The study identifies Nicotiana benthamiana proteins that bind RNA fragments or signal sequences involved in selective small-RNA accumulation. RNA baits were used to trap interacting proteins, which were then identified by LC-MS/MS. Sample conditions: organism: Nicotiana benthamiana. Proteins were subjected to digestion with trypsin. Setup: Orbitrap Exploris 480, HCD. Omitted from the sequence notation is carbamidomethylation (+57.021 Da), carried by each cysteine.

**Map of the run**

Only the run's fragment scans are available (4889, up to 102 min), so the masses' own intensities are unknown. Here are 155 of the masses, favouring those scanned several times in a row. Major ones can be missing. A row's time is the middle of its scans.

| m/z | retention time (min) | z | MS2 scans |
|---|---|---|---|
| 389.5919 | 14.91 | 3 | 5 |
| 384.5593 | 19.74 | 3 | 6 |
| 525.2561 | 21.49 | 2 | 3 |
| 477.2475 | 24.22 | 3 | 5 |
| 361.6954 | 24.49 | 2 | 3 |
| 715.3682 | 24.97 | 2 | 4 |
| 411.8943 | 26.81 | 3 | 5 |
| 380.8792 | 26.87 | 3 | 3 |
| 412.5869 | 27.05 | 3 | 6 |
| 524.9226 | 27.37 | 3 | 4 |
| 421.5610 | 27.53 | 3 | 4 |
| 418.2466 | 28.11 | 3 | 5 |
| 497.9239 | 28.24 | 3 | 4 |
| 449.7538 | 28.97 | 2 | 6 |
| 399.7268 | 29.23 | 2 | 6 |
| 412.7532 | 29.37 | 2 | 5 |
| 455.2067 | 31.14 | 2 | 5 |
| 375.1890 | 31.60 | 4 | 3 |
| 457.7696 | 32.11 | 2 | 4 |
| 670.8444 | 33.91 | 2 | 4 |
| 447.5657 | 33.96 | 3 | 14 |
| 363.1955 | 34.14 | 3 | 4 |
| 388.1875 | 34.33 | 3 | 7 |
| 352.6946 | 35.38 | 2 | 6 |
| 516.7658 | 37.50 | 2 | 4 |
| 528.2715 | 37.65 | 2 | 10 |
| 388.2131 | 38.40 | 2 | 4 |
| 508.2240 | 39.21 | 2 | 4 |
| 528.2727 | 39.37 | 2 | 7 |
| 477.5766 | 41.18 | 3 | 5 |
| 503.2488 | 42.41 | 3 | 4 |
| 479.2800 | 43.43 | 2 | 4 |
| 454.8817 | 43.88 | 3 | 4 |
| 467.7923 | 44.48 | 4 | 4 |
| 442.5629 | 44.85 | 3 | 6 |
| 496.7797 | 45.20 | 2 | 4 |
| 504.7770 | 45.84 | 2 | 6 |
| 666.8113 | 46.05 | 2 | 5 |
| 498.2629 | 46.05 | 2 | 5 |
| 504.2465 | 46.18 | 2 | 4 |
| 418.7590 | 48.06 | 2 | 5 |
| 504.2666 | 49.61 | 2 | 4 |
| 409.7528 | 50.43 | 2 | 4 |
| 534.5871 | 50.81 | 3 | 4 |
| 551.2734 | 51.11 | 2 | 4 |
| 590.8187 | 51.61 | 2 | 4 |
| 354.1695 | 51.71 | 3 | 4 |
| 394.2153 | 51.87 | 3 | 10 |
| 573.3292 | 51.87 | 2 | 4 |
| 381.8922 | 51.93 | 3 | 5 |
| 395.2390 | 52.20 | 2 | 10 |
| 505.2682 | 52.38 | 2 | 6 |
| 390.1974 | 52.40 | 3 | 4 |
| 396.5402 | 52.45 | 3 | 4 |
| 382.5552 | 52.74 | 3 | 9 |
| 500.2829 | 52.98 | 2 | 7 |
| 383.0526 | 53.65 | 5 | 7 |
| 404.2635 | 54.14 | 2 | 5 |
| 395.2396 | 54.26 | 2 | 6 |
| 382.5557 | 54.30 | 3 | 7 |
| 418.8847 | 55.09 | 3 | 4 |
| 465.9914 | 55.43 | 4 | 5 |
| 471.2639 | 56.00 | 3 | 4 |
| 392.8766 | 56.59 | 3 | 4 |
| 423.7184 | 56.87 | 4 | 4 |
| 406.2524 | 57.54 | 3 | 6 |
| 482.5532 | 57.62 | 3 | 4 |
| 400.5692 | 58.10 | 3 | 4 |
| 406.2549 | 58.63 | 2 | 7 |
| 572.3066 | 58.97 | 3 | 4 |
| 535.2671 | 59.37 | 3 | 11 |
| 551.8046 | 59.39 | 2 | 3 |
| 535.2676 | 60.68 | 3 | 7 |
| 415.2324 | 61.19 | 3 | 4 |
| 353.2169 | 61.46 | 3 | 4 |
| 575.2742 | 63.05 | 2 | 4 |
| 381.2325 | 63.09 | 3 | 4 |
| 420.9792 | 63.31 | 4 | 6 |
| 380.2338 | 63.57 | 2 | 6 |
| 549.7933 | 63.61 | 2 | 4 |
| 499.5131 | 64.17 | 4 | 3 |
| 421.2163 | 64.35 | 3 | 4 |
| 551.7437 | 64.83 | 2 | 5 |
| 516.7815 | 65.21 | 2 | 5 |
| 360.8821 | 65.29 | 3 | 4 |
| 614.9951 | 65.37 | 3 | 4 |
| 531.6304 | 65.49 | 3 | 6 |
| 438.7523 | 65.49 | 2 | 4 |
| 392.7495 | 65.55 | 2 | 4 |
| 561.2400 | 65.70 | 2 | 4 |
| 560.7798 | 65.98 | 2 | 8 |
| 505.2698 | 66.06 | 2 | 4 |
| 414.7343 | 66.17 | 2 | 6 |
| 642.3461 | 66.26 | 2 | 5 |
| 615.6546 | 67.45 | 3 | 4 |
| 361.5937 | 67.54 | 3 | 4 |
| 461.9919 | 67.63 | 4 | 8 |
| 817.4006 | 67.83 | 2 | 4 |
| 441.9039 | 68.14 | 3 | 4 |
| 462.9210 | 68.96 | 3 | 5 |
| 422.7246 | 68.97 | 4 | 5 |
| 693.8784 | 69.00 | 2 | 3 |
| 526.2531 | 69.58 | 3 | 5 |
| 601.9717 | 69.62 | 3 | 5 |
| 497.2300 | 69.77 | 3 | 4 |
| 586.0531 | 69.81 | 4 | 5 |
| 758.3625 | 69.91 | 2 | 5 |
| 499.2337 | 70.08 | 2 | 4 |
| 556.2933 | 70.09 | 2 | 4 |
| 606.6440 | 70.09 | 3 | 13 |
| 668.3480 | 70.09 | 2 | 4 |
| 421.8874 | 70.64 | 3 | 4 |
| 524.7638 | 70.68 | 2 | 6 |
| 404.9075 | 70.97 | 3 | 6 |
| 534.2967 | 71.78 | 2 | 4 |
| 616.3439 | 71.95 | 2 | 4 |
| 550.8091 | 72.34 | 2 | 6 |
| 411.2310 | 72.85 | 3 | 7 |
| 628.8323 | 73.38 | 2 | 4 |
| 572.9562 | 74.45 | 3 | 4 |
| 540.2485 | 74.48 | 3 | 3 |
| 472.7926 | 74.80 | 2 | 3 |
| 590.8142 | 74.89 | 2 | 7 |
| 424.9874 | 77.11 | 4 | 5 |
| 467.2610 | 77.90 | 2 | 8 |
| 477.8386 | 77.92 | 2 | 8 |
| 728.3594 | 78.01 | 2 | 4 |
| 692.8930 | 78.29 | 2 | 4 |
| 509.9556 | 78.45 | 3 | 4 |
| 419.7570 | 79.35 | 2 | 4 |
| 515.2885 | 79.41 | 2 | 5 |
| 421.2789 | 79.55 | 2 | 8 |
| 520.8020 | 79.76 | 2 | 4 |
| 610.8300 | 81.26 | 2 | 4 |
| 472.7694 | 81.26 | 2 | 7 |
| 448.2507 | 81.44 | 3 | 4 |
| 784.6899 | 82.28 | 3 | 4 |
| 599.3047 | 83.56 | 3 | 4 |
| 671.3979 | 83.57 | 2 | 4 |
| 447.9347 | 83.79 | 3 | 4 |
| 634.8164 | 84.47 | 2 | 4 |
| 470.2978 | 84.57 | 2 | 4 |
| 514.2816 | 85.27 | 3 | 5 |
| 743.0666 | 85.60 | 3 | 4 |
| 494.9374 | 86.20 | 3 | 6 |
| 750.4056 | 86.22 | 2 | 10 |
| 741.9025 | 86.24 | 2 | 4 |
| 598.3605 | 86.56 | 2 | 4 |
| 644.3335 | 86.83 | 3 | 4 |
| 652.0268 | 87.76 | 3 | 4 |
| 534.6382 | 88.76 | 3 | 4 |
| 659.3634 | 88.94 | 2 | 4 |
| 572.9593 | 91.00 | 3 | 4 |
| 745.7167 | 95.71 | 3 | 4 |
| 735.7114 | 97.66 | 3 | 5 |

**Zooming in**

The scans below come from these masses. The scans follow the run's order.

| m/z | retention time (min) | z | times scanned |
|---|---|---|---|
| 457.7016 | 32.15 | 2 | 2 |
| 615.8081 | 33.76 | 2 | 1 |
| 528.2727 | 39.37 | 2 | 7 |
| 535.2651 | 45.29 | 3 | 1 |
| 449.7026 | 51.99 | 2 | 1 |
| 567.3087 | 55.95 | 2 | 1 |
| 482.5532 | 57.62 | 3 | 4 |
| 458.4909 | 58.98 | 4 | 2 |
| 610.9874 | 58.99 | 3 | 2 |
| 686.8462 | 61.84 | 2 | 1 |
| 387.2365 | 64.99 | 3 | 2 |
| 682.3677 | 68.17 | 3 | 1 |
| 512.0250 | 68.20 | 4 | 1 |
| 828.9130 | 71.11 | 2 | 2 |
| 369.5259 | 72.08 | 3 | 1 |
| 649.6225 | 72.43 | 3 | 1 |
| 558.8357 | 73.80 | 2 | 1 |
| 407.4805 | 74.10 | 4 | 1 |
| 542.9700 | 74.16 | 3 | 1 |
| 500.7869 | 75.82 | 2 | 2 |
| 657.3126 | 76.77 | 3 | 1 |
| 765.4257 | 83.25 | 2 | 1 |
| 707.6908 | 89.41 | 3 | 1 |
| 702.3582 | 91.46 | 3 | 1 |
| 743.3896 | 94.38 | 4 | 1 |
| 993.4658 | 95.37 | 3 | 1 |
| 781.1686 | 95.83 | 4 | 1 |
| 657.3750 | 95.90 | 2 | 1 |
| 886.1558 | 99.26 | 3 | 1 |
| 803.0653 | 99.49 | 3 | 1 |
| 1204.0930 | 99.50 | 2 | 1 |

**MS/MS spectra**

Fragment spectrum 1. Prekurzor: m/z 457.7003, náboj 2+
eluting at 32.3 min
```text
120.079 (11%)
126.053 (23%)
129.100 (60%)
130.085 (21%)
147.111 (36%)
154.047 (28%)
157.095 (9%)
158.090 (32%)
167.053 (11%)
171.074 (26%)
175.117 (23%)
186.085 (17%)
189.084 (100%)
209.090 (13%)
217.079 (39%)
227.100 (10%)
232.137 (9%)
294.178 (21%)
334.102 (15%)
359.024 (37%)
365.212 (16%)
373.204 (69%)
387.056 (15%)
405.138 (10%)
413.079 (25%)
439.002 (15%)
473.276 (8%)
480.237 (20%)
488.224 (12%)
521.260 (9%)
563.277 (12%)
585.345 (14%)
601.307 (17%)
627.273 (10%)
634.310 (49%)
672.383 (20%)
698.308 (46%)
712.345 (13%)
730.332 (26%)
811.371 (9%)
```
Assignments: y1 = 147.111; y2 = 294.178; y3 = 365.212; y4 = 480.237; y5 = 627.273; y6 = 698.308; b2 = 217.079; y1-H2O = 129.100; y1-NH3 = 130.085; y5-CH4SO = 563.277; y6-CH4SO = 634.310; a2 = 189.084; internal-AM[+15.9949]D = 334.102; internal-AM[+15.9949]DA = 405.138; imm F = 120.079
Peptide call: SEAM[+15.9949]DAFK
ID confidence: near certain, 99%

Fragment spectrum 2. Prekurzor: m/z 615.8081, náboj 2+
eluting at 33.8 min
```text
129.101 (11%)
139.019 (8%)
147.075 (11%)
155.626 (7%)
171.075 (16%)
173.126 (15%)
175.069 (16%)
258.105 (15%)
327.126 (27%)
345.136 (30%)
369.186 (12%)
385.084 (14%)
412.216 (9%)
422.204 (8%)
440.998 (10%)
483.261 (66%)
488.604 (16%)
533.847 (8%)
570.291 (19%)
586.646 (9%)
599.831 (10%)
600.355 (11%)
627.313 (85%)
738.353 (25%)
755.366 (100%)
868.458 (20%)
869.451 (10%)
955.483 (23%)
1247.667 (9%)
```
Assignments: y5 = 483.261; y6 = 570.291; y7 = 627.313; y8 = 755.366; y9 = 868.458; y10 = 955.483; b2 = 175.069; y4-NH3 = 369.186; y8-NH3 = 738.353; b3-H2O = 258.105; b4-H2O = 345.136; a2 = 147.075
Peptide call: SSTSIQGSPGPGR
ID confidence: near certain, 99%

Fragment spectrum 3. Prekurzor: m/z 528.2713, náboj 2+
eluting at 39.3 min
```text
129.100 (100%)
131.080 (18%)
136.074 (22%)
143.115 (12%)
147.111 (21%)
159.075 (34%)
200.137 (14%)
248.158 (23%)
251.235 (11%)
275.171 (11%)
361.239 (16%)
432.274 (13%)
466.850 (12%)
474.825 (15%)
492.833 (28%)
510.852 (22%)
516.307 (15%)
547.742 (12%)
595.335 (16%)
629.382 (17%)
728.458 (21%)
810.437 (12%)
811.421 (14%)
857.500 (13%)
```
Assignments: y1 = 147.111; y2 = 248.158; y3 = 361.239; y4 = 432.274; y5 = 595.335; y7 = 810.437; b2 = 159.075; y1-H2O = 129.100; a2 = 131.080; imm Y = 136.074
Peptide call: TGSSQYAITK
ID confidence: near certain, 99%

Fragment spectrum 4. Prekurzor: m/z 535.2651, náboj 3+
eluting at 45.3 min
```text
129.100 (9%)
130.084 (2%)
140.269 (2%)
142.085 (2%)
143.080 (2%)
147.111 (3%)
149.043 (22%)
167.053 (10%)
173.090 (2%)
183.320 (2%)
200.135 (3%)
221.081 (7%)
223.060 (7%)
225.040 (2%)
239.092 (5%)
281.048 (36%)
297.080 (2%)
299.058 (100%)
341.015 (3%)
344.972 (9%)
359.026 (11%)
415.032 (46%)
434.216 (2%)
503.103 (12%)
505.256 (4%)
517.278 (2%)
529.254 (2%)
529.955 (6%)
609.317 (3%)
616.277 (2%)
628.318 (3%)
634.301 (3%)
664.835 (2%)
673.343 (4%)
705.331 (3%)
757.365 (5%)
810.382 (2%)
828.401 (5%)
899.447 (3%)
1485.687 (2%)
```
Assignments: y4 = 434.216; y5 = 505.256; y6 = 634.301; y7 = 705.331; b5 = 628.318; b6 = 757.365; b7 = 828.401; b8 = 899.447; y6-H2O = 616.277; b7-H2O = 810.382; prec-H2O^3+ = 529.254
Peptide call: KLQEEEAAAEAKESA
ID confidence: very likely, 90%

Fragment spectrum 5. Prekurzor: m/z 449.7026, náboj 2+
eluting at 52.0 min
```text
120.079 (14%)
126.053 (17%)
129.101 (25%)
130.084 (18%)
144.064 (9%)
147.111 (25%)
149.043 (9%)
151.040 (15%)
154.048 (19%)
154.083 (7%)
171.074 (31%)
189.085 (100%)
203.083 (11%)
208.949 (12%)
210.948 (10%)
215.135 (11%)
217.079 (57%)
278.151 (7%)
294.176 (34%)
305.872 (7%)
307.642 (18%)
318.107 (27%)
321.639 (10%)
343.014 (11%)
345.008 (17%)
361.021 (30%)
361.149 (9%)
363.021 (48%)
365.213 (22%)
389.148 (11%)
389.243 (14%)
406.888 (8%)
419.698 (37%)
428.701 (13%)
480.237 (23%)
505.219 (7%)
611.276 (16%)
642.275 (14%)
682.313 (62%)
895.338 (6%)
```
Compared with scan 1, the neutral mass is about 16.00 Da lighter. Recurring here: scan 1's b2, y1, y2, y3 and y4. Shifted by that mass: scan 1's y5 to 611.276, y6 to 682.313.
Assignments: y1 = 147.111; y2 = 294.176; y3 = 365.213; y4 = 480.237; y5 = 611.276; y6 = 682.313; b2 = 217.079; y1-H2O = 129.101; y1-NH3 = 130.084; a2 = 189.085; internal-AM = 203.083; internal-AMD = 318.107; imm F = 120.079
Peptide call: SEAMDAFK
ID confidence: near certain, 99%

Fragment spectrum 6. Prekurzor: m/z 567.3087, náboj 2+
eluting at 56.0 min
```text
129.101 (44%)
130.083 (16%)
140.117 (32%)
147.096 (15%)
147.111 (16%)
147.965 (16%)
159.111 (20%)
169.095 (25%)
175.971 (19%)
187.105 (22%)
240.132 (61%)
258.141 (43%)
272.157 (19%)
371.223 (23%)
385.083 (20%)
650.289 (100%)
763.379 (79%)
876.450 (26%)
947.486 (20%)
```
Assignments: y1 = 147.111; y6 = 650.289; y7 = 763.379; y8 = 876.450; y9 = 947.486; b2 = 187.105; b3 = 258.141; b4 = 371.223; y1-H2O = 129.101; y1-NH3 = 130.083; b2-H2O = 169.095; b3-H2O = 240.132; a2 = 159.111; internal-SAL = 272.157
Peptide call: VSALIGEESTK
ID confidence: near certain, 99%

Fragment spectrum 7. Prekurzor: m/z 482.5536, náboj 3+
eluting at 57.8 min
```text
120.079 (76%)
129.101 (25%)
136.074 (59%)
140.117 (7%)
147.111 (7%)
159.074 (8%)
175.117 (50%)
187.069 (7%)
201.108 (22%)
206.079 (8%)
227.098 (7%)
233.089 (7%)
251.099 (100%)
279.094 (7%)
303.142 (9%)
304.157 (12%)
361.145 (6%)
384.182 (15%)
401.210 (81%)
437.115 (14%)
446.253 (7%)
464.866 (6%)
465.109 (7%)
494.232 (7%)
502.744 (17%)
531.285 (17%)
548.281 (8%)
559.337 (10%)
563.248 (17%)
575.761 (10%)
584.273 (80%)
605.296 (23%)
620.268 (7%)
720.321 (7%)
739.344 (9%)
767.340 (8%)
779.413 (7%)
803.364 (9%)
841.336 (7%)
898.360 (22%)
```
Assignments: y1 = 175.117; y2 = 304.157; y3 = 401.210; y3^2+ = 201.108; y4 = 548.281; y5 = 605.296; y6 = 720.321; y8^2+ = 502.744; y9^2+ = 584.273; b2 = 279.094; b6 = 841.336; b7 = 898.360; y3-NH3 = 384.182; y8-NH3^2+ = 494.232; y9-NH3^2+ = 575.761; a2 = 251.099; internal-PE = 227.098; internal-YRQD = 563.248; imm F = 120.079; imm Y = 136.074
Peptide call: DYYRQDGFPER
ID confidence: near certain, 99%

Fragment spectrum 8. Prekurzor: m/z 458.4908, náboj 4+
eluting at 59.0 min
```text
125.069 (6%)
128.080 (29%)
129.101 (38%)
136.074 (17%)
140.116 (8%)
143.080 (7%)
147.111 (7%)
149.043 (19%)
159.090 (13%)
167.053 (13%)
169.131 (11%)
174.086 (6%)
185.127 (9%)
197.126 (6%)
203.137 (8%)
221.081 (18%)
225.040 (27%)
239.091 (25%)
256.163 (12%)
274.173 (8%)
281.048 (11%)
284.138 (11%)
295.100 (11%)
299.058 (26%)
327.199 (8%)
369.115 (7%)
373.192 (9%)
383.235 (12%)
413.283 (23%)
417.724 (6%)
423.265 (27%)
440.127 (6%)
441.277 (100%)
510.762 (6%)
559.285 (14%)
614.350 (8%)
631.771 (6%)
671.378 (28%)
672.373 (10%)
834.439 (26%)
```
Assignments: y1 = 147.111; y5 = 614.350; y6 = 671.378; y7 = 834.439; y7^2+ = 417.724; y8^2+ = 510.762; y9^2+ = 559.285; y9^3+ = 373.192; y1-H2O = 129.101; imm Y = 136.074; imm W = 159.090
Peptide call: AKPVSSGSPWYGPDRVK
ID confidence: very likely, 90%

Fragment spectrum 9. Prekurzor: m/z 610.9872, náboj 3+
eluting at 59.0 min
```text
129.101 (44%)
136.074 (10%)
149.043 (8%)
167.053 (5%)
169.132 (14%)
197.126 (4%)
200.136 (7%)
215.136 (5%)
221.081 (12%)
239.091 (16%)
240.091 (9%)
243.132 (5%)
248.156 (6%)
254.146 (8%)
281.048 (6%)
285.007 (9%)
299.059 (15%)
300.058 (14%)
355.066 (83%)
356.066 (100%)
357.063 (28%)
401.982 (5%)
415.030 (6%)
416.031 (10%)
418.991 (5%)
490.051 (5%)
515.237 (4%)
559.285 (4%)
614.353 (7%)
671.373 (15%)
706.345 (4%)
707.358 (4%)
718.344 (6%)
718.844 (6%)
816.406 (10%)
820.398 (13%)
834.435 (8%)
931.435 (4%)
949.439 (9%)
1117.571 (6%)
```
Same neutral mass as scan 8, in a different charge state and at about the same time. The peaks in common include scan 8's y5, y6, y7 and y9^2+.
Assignments: y5 = 614.353; y6 = 671.373; y7 = 834.435; y9 = 1117.571; y9^2+ = 559.285; y13^2+ = 718.344; y15^2+ = 816.406; b2 = 200.136; y1-H2O = 129.101; imm Y = 136.074; y13^2+ 13C = 718.844
Peptide call: AKPVSSGSPWYGPDRVK
ID confidence: very likely, 90%

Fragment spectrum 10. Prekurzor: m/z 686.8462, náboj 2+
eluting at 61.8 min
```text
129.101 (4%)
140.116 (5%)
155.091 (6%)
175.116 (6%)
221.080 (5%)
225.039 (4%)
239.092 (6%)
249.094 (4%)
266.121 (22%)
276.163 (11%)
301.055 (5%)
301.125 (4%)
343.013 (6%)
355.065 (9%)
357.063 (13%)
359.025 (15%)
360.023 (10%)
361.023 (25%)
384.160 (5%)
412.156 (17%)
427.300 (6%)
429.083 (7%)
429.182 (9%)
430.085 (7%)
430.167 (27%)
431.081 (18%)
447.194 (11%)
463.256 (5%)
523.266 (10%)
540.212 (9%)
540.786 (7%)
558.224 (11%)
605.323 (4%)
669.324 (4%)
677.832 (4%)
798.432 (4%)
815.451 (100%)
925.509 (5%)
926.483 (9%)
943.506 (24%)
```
Assignments: y1 = 175.116; y2 = 276.163; y5 = 605.323; y7 = 815.451; y8 = 943.506; y9^2+ = 540.786; b3 = 430.167; b4 = 558.224; y7-NH3 = 798.432; y8-NH3 = 926.483; y8-H2O^2+ = 463.256; b3-H2O = 412.156; b4-H2O = 540.212; prec-H2O^2+ = 677.832; internal-HQ = 266.121; internal-YH = 301.125; internal-YHQ = 429.182
Peptide call: EYHQPLSLETR
ID confidence: near certain, 99%

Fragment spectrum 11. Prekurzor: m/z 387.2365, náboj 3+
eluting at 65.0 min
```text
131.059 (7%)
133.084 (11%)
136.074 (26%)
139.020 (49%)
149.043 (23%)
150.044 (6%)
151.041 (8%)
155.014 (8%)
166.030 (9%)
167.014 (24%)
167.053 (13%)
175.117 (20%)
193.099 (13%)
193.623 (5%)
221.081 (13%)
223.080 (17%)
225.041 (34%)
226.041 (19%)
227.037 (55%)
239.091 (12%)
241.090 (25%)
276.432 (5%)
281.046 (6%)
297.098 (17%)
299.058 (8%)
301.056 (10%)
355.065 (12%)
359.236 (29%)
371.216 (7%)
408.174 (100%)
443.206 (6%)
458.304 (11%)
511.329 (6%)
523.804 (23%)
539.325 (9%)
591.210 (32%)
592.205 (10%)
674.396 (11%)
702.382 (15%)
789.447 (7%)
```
Assignments: no ion series assigned
Peptide call: unidentified

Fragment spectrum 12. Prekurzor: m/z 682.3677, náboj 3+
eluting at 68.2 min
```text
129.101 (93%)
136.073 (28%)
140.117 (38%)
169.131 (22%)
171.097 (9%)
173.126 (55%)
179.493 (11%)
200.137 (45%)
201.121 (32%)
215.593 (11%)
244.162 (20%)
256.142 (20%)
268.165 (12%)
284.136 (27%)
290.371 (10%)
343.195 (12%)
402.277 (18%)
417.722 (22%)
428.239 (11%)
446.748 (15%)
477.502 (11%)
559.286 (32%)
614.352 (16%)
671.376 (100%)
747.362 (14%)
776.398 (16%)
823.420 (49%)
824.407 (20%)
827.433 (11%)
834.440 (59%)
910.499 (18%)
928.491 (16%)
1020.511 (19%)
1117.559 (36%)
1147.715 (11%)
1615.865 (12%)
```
Assignments: y3 = 402.277; y5 = 614.352; y6 = 671.376; y7 = 834.440; y7^2+ = 417.722; y8 = 1020.511; y9 = 1117.559; y9^2+ = 559.286; b2 = 201.121; b10 = 928.491; y1-H2O = 129.101; a2 = 173.126; a3 = 244.162; internal-AK = 200.137; internal-PW-CO = 256.142; internal-PVA = 268.165; internal-PW = 284.136; imm Y = 136.073
Peptide call: TVAKPVASSSPWYGPDRVK
ID confidence: very likely, 90%

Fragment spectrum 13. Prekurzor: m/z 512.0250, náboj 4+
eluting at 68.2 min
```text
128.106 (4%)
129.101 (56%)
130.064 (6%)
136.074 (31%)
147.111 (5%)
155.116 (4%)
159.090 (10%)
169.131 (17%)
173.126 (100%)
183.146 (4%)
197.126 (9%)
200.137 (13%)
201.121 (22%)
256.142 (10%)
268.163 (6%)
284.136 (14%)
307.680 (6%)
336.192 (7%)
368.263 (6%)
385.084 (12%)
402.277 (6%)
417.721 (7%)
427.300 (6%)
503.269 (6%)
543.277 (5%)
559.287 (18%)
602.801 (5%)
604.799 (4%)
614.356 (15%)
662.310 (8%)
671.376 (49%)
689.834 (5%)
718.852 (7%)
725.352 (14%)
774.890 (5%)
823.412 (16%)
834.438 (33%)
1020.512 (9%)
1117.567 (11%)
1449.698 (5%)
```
Same neutral mass as scan 12, in a different charge state and at about the same time. The peaks in common include that scan's y3, y5, y6, y7, y7^2+, y8, y9 and y9^2+.
Assignments: y1 = 147.111; y3 = 402.277; y5 = 614.356; y5^2+ = 307.680; y6 = 671.376; y6^2+ = 336.192; y7 = 834.438; y7^2+ = 417.721; y8 = 1020.512; y9 = 1117.567; y9^2+ = 559.287; y10^2+ = 602.801; y12^2+ = 689.834; y13 = 1449.698; y13^2+ = 725.352; y14^2+ = 774.890; y15^2+ = 823.412; b2 = 201.121; y1-H2O = 129.101; a2 = 173.126; internal-PV-CO = 169.131; internal-PV = 197.126; internal-AK = 200.137; internal-PW-CO = 256.142; internal-PVA = 268.163; internal-PW = 284.136; imm Y = 136.074; imm W = 159.090
Peptide call: TVAKPVASSSPWYGPDRVK
ID confidence: near certain, 99%

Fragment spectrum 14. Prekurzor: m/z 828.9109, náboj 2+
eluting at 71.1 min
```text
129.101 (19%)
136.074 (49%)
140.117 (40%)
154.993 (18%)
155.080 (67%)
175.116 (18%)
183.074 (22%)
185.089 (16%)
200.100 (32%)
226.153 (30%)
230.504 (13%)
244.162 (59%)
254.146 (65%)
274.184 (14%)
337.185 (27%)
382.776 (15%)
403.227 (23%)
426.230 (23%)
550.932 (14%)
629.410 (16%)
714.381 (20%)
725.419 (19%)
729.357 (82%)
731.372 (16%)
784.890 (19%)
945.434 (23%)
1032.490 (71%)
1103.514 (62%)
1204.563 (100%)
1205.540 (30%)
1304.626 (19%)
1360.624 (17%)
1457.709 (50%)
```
Assignments: y1 = 175.116; y2 = 274.184; y3 = 403.227; y6 = 731.372; y8 = 945.434; y9 = 1032.490; y10 = 1103.514; y11 = 1204.563; y14 = 1457.709; y14^2+ = 729.357; b2 = 200.100; y15-NH3^2+ = 784.890; b2-NH3 = 183.074; internal-PG = 155.080; internal-PGV = 254.146; internal-PGVTA = 426.230
Peptide call: AQPGVTASDVNVDEVR
ID confidence: near certain, 99%

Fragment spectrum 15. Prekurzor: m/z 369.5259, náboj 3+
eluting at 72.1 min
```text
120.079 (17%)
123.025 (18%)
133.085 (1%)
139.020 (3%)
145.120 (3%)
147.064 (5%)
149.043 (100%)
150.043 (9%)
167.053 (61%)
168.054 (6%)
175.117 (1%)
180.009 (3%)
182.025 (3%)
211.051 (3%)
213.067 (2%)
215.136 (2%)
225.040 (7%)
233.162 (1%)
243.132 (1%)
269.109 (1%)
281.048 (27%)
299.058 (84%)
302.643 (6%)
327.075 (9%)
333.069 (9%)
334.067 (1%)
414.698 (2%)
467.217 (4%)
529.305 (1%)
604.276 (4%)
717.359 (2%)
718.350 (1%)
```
Assignments: y1 = 175.117; y3 = 467.217; y4 = 604.276; y4^2+ = 302.643; y5 = 717.359; y6-H2O^2+ = 414.698; a2 = 233.162; imm F = 120.079
Peptide call: FLEIHYER
ID confidence: very likely, 90%

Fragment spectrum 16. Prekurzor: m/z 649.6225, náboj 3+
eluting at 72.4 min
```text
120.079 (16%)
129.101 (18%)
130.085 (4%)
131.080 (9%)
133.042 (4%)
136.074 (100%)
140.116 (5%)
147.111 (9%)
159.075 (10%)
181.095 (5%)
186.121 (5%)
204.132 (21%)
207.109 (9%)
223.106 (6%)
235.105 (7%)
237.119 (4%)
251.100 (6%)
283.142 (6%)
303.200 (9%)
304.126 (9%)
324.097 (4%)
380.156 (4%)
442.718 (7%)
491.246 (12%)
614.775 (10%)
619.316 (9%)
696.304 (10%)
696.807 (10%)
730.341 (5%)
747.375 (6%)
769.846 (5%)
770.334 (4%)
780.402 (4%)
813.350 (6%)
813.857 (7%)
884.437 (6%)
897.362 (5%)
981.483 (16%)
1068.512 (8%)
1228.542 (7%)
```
Assignments: y1 = 147.111; y2 = 204.132; y3 = 303.200; y7 = 619.316; y8 = 747.375; y9 = 884.437; y9^2+ = 442.718; y10 = 981.483; y10^2+ = 491.246; y11 = 1068.512; y12 = 1228.542; y12^2+ = 614.775; y13^2+ = 696.304; y14^2+ = 769.846; y15^2+ = 813.350; b2 = 159.075; y1-H2O = 129.101; y1-NH3 = 130.085; y2-H2O = 186.121; y8-NH3 = 730.341; b3-H2O = 304.126; a2 = 131.080; internal-SF-CO = 207.109; internal-YS-CO = 223.106; internal-SF = 235.105; internal-YS = 251.100; internal-YC = 324.097; imm F = 120.079; imm C(cam) = 133.042; imm Y = 136.074; y13^2+ 13C = 696.807; y15^2+ 13C = 813.857
Peptide call: GTYSFYCSPHQGAGMVGK
ID confidence: near certain, 99%

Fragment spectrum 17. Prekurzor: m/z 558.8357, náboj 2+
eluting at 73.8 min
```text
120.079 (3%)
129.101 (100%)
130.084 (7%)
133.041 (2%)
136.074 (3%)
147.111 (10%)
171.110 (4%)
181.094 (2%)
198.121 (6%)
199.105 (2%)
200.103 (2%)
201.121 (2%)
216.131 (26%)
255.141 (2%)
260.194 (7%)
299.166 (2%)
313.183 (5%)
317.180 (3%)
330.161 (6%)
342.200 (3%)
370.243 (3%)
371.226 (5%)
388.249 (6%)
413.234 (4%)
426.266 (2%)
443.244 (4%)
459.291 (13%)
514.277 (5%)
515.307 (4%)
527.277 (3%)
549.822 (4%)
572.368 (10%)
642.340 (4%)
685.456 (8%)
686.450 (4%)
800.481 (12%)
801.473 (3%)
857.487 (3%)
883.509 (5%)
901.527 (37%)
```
Assignments: y1 = 147.111; y2 = 260.194; y3 = 388.249; y4 = 459.291; y5 = 572.368; y6 = 685.456; y7 = 800.481; y8 = 901.527; y9^2+ = 515.307; b2 = 216.131; b3 = 317.180; b8 = 857.487; y1-H2O = 129.101; y1-NH3 = 130.084; y3-H2O = 370.243; y3-NH3 = 371.226; y8-H2O = 883.509; b2-H2O = 198.121; b2-NH3 = 199.105; b3-H2O = 299.166; b5-H2O = 527.277; prec-H2O^2+ = 549.822; internal-AQ = 200.103; internal-LAQ = 313.183; internal-TDL = 330.161; internal-DLL = 342.200; internal-DLLA = 413.234; internal-LLAQ = 426.266; internal-TDLL = 443.244
Peptide call: SKTDLLAQLK
ID confidence: near certain, 99%

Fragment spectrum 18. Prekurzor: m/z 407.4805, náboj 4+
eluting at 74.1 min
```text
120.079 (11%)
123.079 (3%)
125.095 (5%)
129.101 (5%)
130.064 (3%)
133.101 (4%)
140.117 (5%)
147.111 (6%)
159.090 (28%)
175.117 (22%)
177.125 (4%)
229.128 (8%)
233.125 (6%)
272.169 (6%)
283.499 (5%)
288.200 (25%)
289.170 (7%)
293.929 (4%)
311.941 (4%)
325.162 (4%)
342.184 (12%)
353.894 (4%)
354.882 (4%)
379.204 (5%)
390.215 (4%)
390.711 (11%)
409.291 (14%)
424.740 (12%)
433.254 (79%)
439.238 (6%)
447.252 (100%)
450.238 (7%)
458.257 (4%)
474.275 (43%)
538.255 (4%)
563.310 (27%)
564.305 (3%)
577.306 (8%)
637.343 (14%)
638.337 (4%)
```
Assignments: y1 = 175.117; y2 = 288.200; y3 = 474.275; y4 = 637.343; b5^2+ = 342.184; b6^2+ = 390.711; b7^2+ = 447.252; b9^2+ = 577.306; y3-NH3^2+ = 229.128; imm W = 159.090
Peptide call: QRQNRPIPYWIR
ID confidence: near certain, 99%

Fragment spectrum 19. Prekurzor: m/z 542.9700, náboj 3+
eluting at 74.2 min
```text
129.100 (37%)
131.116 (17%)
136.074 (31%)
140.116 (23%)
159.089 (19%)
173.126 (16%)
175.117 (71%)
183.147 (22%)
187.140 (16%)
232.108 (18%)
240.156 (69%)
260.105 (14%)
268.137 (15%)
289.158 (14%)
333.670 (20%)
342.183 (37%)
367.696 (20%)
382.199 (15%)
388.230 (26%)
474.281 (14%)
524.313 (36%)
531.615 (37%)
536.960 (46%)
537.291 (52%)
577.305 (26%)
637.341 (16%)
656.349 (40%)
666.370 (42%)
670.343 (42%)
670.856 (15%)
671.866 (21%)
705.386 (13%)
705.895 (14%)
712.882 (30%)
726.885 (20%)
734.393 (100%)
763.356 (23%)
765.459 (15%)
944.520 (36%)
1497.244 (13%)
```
The same neutral mass as scan 18, at another charge and at about the same time. Shared peaks include that scan's b5^2+, b9^2+, y1, y3 and y4.
Assignments: y1 = 175.117; y3 = 474.281; y4 = 637.341; y5 = 734.393; y5^2+ = 367.696; y7 = 944.520; y10^2+ = 671.866; b5^2+ = 342.183; b9^2+ = 577.305; b10^2+ = 670.343; b11^2+ = 726.885; b2-NH3 = 268.137; b5-NH3^2+ = 333.670; b6-NH3^2+ = 382.199; prec-H2O^3+ = 536.960; prec-NH3^3+ = 537.291; imm Y = 136.074; imm W = 159.089
Peptide call: QRQNRPIPYWIR
ID confidence: near certain, 99%

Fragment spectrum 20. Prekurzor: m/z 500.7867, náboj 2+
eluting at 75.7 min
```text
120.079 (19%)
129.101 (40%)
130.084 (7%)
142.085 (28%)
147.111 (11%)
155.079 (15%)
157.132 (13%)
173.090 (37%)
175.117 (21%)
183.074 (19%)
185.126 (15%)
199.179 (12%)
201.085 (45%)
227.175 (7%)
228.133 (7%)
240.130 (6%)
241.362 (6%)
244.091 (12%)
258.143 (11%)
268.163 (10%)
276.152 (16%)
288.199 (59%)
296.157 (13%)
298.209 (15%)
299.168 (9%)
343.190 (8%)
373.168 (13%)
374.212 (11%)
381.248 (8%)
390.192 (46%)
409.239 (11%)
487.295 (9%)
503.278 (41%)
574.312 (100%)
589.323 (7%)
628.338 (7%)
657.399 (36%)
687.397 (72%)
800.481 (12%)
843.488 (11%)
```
Assignments: y1 = 147.111; y2 = 276.152; y3 = 390.192; y4 = 503.278; y5 = 574.312; y6 = 687.397; y7 = 800.481; b2 = 201.085; y1-H2O = 129.101; y1-NH3 = 130.084; y2-H2O = 258.143; y3-NH3 = 373.168; b2-H2O = 183.074; b3-H2O = 296.157; b4-H2O = 409.239; a2 = 173.090; internal-AL-CO = 157.132; internal-AL = 185.126; internal-LL-CO = 199.179; internal-LL = 227.175; internal-LN = 228.133; internal-NE = 244.091; internal-ALL = 298.209; internal-ALN = 299.168
Peptide call: EALLALNEK
ID confidence: near certain, 99%

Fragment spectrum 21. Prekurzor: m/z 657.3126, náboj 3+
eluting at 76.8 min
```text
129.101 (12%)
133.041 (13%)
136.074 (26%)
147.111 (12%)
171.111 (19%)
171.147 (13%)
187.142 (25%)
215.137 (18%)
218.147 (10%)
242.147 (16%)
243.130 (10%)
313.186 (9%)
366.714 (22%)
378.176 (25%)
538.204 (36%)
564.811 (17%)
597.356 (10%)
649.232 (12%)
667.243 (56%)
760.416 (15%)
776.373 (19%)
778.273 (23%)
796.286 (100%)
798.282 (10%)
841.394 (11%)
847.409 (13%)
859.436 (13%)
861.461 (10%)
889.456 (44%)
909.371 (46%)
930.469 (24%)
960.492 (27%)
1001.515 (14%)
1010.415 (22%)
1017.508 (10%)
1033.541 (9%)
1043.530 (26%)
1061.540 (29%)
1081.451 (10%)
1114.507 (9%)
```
Assignments: y1 = 147.111; y9 = 909.371; y10 = 1010.415; y11 = 1081.451; b8 = 889.456; b9 = 960.492; b10 = 1061.540; y1-H2O = 129.101; b10-H2O = 1043.530; a8 = 861.461; a10 = 1033.541
Peptide call: KSEDTLKSATEGEESGSSK
ID confidence: toss-up, 60%

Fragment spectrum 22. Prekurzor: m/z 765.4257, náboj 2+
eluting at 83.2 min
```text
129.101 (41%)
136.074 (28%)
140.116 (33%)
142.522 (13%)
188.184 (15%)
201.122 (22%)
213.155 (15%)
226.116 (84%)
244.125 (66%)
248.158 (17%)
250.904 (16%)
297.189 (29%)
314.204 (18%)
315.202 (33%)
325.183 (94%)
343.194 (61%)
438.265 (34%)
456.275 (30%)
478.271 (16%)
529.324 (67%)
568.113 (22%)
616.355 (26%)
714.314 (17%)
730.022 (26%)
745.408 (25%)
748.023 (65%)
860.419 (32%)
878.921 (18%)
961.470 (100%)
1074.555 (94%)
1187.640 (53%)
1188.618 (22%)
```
Assignments: y2 = 248.158; y5 = 529.324; y6 = 616.355; y7 = 745.408; y8 = 860.419; y9 = 961.470; y10 = 1074.555; y11 = 1187.640; b3 = 244.125; b4 = 343.194; b5 = 456.275; y1-H2O = 129.101; b3-H2O = 226.116; b4-H2O = 325.183; b5-H2O = 438.265; internal-TV = 201.122; internal-VI = 213.155; internal-TVI = 314.204
Peptide call: AATVIITDESPALTK
ID confidence: near certain, 99%

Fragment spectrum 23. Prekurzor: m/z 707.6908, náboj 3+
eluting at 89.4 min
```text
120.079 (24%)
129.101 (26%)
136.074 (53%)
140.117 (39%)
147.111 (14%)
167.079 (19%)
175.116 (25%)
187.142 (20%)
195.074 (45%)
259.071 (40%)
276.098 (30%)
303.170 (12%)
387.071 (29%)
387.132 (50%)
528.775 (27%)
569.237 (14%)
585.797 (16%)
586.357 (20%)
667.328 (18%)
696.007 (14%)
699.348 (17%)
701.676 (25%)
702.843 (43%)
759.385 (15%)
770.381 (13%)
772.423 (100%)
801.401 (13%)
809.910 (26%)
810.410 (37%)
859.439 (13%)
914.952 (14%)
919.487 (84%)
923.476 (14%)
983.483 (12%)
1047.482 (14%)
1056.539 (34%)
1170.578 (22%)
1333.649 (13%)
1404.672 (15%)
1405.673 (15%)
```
Assignments: y1 = 175.116; y2 = 303.170; y5 = 586.357; y7 = 772.423; y8 = 919.487; y9 = 1056.539; y9^2+ = 528.775; y10 = 1170.578; y10^2+ = 585.797; y11 = 1333.649; y11^2+ = 667.328; y12 = 1404.672; y12^2+ = 702.843; y13^2+ = 759.385; y14^2+ = 809.910; y15^2+ = 859.439; y16^2+ = 923.476; b2 = 276.098; y14-NH3^2+ = 801.401; y16-NH3^2+ = 914.952; b2-NH3 = 259.071; b3-NH3 = 387.132; b6-H2O = 699.348; b7-H2O = 770.381; b9-H2O = 1047.482; prec-H2O^3+ = 701.676; imm F = 120.079; imm Y = 136.074; y14^2+ 13C = 810.410; y12 13C = 1405.673
Peptide call: QM[+15.9949]QVTIAYNHFGEGLIQR
ID confidence: near certain, 99%

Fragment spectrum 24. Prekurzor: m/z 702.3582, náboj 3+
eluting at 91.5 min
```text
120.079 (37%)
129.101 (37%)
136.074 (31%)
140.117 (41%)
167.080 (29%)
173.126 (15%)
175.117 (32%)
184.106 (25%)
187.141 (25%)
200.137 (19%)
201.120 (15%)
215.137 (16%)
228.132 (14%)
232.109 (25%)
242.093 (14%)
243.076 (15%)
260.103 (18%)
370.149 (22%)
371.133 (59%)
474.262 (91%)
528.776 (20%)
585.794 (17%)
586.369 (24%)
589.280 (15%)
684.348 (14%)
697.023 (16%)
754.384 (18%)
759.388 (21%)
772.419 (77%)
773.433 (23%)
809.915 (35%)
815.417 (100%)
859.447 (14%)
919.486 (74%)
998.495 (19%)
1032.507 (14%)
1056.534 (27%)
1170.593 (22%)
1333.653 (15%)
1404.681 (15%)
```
Against scan 23, the neutral mass is about 16.00 Da lighter. The peaks in common include scan 23's y9^2+, y10, y10^2+, y11, y12, y13^2+, y14^2+ and y15^2+. Moved by the same mass: that scan's b2 to 260.103.
Assignments: y1 = 175.117; y5 = 586.369; y7 = 772.419; y8 = 919.486; y9 = 1056.534; y9^2+ = 528.776; y10 = 1170.593; y10^2+ = 585.794; y11 = 1333.653; y12 = 1404.681; y13^2+ = 759.388; y14^2+ = 809.915; y15^2+ = 859.447; b2 = 260.103; b2-H2O = 242.093; b2-NH3 = 243.076; b3-H2O = 370.149; b3-NH3 = 371.133; b7-H2O = 754.384; a2 = 232.109; internal-VT-CO = 173.126; internal-TI-CO = 187.141; internal-QV-CO = 200.137; internal-VT = 201.120; internal-TI = 215.137; internal-QV = 228.132; imm F = 120.079; imm Y = 136.074
Peptide call: QMQVTIAYNHFGEGLIQR
ID confidence: near certain, 99%

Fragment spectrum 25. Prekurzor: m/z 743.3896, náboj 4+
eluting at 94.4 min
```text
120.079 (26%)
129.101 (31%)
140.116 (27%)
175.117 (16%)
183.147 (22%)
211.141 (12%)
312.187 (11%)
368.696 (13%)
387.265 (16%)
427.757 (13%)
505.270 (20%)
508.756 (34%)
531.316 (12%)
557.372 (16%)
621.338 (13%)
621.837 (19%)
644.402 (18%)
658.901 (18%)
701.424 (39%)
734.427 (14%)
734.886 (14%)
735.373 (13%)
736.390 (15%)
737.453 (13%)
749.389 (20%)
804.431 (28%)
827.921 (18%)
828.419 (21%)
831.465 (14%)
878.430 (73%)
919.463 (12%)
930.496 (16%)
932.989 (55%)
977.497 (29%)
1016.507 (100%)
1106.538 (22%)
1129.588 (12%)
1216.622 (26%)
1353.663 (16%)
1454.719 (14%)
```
Assignments: y1 = 175.117; y3 = 387.265; y5 = 557.372; y6 = 644.402; y7 = 804.431; y8 = 919.463; y9 = 1016.507; y9^2+ = 508.756; y10 = 1129.588; y11 = 1216.622; y13 = 1454.719; y15^2+ = 827.921; y17^2+ = 932.989; b5 = 505.270; b7 = 749.389; b8 = 878.430; b9 = 977.497; b10 = 1106.538; internal-PI-CO = 183.147; internal-PI = 211.141; internal-PIT = 312.187; imm F = 120.079; y15^2+ 13C = 828.419
Peptide call: KFTAGPFEVEPITVTHSIPDCSGIVLR
ID confidence: near certain, 99%

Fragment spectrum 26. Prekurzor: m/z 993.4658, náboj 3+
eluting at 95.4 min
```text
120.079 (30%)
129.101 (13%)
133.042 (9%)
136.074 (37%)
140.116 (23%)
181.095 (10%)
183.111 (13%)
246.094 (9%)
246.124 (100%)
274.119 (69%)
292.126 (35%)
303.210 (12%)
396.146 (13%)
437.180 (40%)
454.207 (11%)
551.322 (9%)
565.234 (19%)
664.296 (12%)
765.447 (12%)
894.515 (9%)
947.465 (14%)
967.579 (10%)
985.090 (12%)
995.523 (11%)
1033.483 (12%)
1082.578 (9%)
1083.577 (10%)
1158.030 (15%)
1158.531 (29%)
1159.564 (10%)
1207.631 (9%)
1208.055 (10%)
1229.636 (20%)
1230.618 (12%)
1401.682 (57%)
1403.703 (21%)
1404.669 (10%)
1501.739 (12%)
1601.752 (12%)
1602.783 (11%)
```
Assignments: y2 = 303.210; y4 = 551.322; y6 = 765.447; y9 = 1082.578; y10 = 1229.636; y12 = 1401.682; y21^2+ = 1158.030; b2 = 274.119; b3 = 437.180; b4 = 565.234; b5 = 664.296; y1-H2O = 129.101; a1 = 133.042; a2 = 246.124; internal-YQ = 292.126; imm F = 120.079; imm Y = 136.074; y9 13C = 1083.577; y21^2+ 13C = 1158.531
Peptide call: CLYQVSYGDGSFTVGDFSTETLTFRK
ID confidence: very likely, 90%

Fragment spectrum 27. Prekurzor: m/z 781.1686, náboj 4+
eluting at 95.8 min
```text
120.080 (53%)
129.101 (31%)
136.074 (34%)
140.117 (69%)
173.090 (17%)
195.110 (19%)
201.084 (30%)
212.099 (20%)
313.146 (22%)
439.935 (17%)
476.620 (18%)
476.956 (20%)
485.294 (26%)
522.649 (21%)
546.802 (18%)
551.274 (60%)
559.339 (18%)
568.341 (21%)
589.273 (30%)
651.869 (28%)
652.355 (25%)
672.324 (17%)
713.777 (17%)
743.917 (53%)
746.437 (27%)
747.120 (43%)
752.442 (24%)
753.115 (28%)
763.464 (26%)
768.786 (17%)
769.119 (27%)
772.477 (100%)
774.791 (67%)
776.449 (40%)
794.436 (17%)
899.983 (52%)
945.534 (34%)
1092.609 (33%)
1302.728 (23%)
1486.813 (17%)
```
Assignments: y10 = 945.534; y11 = 1092.609; y11^2+ = 546.802; y13 = 1302.728; y13^2+ = 651.869; y15 = 1486.813; y15^2+ = 743.917; y16^2+ = 794.436; y18^2+ = 899.983; b2 = 201.084; b7 = 672.324; y1-H2O = 129.101; a2 = 173.090; internal-PNT = 313.146; internal-PPQLD = 551.274; imm F = 120.080
Peptide call: AEAPVGFTPPQLDPNTPSPIFGGSTGGLLRK
ID confidence: very likely, 90%

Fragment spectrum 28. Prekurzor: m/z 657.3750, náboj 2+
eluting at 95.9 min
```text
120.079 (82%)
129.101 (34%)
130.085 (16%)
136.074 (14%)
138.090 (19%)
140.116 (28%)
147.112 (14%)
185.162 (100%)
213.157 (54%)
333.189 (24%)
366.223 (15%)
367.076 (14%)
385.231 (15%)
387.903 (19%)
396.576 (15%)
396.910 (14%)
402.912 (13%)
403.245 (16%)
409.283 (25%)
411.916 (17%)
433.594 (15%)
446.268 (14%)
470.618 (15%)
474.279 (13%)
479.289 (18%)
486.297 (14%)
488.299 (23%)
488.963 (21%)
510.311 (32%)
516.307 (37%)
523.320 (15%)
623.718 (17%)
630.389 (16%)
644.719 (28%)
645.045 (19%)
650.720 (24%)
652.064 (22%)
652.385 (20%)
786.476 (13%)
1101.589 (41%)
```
Assignments: y1 = 147.112; y2 = 333.189; y3 = 446.268; y5 = 630.389; y7 = 786.476; y10 = 1101.589; b2 = 213.157; y1-H2O = 129.101; y1-NH3 = 130.085; y7-NH3^2+ = 385.231; a2 = 185.162
Peptide call: IVADEGVLALWK
ID confidence: near certain, 99%

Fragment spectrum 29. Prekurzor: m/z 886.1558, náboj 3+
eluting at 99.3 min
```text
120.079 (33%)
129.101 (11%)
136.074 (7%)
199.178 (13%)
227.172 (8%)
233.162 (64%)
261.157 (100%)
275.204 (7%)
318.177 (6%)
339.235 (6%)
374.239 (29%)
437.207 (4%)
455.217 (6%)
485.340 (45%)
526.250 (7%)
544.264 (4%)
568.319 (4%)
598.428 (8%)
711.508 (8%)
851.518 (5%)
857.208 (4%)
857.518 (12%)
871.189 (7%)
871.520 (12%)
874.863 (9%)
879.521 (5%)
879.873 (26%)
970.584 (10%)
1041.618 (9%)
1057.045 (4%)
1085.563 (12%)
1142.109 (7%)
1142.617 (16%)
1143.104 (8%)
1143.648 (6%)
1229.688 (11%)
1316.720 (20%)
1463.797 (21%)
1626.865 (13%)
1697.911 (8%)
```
Assignments: y2 = 275.204; y4 = 485.340; y5 = 598.428; y6 = 711.508; y9 = 970.584; y10 = 1041.618; y12 = 1229.688; y13 = 1316.720; y14 = 1463.797; y15 = 1626.865; y16 = 1697.911; y21^2+ = 1057.045; y22^2+ = 1085.563; y23^2+ = 1142.109; b2 = 261.157; b3 = 374.239; y1-H2O = 129.101; a2 = 233.162; internal-LI-CO = 199.178; internal-LI = 227.172; internal-PIK = 339.235; imm F = 120.079; imm Y = 136.074; y23^2+ 13C = 1142.617
Peptide call: FLILGGGSTLAYFSSTASGDILPIKK
ID confidence: near certain, 99%

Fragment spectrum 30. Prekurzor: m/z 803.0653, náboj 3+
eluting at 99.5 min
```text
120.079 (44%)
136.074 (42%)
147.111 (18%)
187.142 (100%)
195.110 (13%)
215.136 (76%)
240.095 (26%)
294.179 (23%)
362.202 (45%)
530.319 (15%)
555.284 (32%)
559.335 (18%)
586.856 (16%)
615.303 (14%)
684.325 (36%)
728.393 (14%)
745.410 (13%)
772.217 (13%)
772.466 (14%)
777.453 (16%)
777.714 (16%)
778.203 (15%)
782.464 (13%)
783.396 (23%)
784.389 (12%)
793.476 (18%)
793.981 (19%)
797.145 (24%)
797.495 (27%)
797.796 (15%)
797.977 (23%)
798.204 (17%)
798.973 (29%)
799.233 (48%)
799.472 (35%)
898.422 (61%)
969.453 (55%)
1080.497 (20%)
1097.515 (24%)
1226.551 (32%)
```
Assignments: y1 = 147.111; y2 = 294.179; y4 = 555.284; y5 = 684.325; y6 = 783.396; y7 = 898.422; y8 = 969.453; y9 = 1097.515; y10 = 1226.551; b2 = 215.136; b3 = 362.202; b7 = 745.410; y9-NH3 = 1080.497; b6-NH3 = 615.303; b7-NH3 = 728.393; a2 = 187.142; imm F = 120.079; imm Y = 136.074
Peptide call: TLFVGNLSYSVEQADVENFFK
ID confidence: near certain, 99%

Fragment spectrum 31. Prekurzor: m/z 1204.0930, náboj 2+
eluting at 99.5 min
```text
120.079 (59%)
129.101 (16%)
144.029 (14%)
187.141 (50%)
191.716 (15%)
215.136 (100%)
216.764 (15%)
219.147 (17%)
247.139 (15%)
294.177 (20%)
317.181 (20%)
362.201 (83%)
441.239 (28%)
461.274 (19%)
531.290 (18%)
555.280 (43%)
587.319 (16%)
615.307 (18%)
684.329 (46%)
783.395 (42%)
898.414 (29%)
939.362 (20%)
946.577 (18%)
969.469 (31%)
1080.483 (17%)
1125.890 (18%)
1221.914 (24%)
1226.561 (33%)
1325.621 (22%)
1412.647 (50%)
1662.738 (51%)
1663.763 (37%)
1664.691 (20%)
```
The same neutral mass as scan 30, at another charge and at about the same time. The peaks in common include that scan's b3, y2, y4, y5, y6, y7, y8 and y10.
Assignments: y2 = 294.177; y3 = 441.239; y4 = 555.280; y5 = 684.329; y6 = 783.395; y7 = 898.414; y8 = 969.469; y10 = 1226.561; y11 = 1325.621; y12 = 1412.647; y14 = 1662.738; b2 = 215.136; b3 = 362.201; b4 = 461.274; y1-H2O = 129.101; y9-NH3 = 1080.483; b6-NH3 = 615.307; a2 = 187.141; internal-FV-CO = 219.147; internal-FV = 247.139; imm F = 120.079
Peptide call: TLFVGNLSYSVEQADVENFFK
ID confidence: near certain, 99%

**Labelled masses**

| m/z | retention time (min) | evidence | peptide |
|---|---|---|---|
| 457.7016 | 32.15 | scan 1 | SEAM[+15.9949]DAFK |
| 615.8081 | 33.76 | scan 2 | SSTSIQGSPGPGR |
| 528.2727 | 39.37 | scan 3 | TGSSQYAITK |
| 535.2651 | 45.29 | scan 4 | KLQEEEAAAEAKESA |
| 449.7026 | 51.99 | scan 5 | SEAMDAFK |
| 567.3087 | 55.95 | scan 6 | VSALIGEESTK |
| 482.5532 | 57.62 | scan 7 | DYYRQDGFPER |
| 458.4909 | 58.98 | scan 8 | AKPVSSGSPWYGPDRVK |
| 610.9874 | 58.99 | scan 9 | AKPVSSGSPWYGPDRVK |
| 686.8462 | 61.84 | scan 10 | EYHQPLSLETR |
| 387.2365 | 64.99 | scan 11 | unlabelled |
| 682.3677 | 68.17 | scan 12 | TVAKPVASSSPWYGPDRVK |
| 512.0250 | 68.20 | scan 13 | TVAKPVASSSPWYGPDRVK |
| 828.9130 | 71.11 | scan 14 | AQPGVTASDVNVDEVR |
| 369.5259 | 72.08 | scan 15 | FLEIHYER |
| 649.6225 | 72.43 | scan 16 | GTYSFYCSPHQGAGMVGK |
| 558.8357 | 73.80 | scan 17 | SKTDLLAQLK |
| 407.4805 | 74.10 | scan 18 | QRQNRPIPYWIR |
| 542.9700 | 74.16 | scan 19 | QRQNRPIPYWIR |
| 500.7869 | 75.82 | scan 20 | EALLALNEK |
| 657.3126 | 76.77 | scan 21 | KSEDTLKSATEGEESGSSK (uncertain) |
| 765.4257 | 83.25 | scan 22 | AATVIITDESPALTK |
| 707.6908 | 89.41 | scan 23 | QM[+15.9949]QVTIAYNHFGEGLIQR |
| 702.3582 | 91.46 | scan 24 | QMQVTIAYNHFGEGLIQR |
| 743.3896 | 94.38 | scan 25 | KFTAGPFEVEPITVTHSIPDCSGIVLR |
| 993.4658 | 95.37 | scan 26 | CLYQVSYGDGSFTVGDFSTETLTFRK |
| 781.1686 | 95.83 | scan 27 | AEAPVGFTPPQLDPNTPSPIFGGSTGGLLRK |
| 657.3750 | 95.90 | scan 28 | IVADEGVLALWK |
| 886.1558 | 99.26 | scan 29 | FLILGGGSTLAYFSSTASGDILPIKK |
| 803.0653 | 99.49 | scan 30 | TLFVGNLSYSVEQADVENFFK |
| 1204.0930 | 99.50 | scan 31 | TLFVGNLSYSVEQADVENFFK |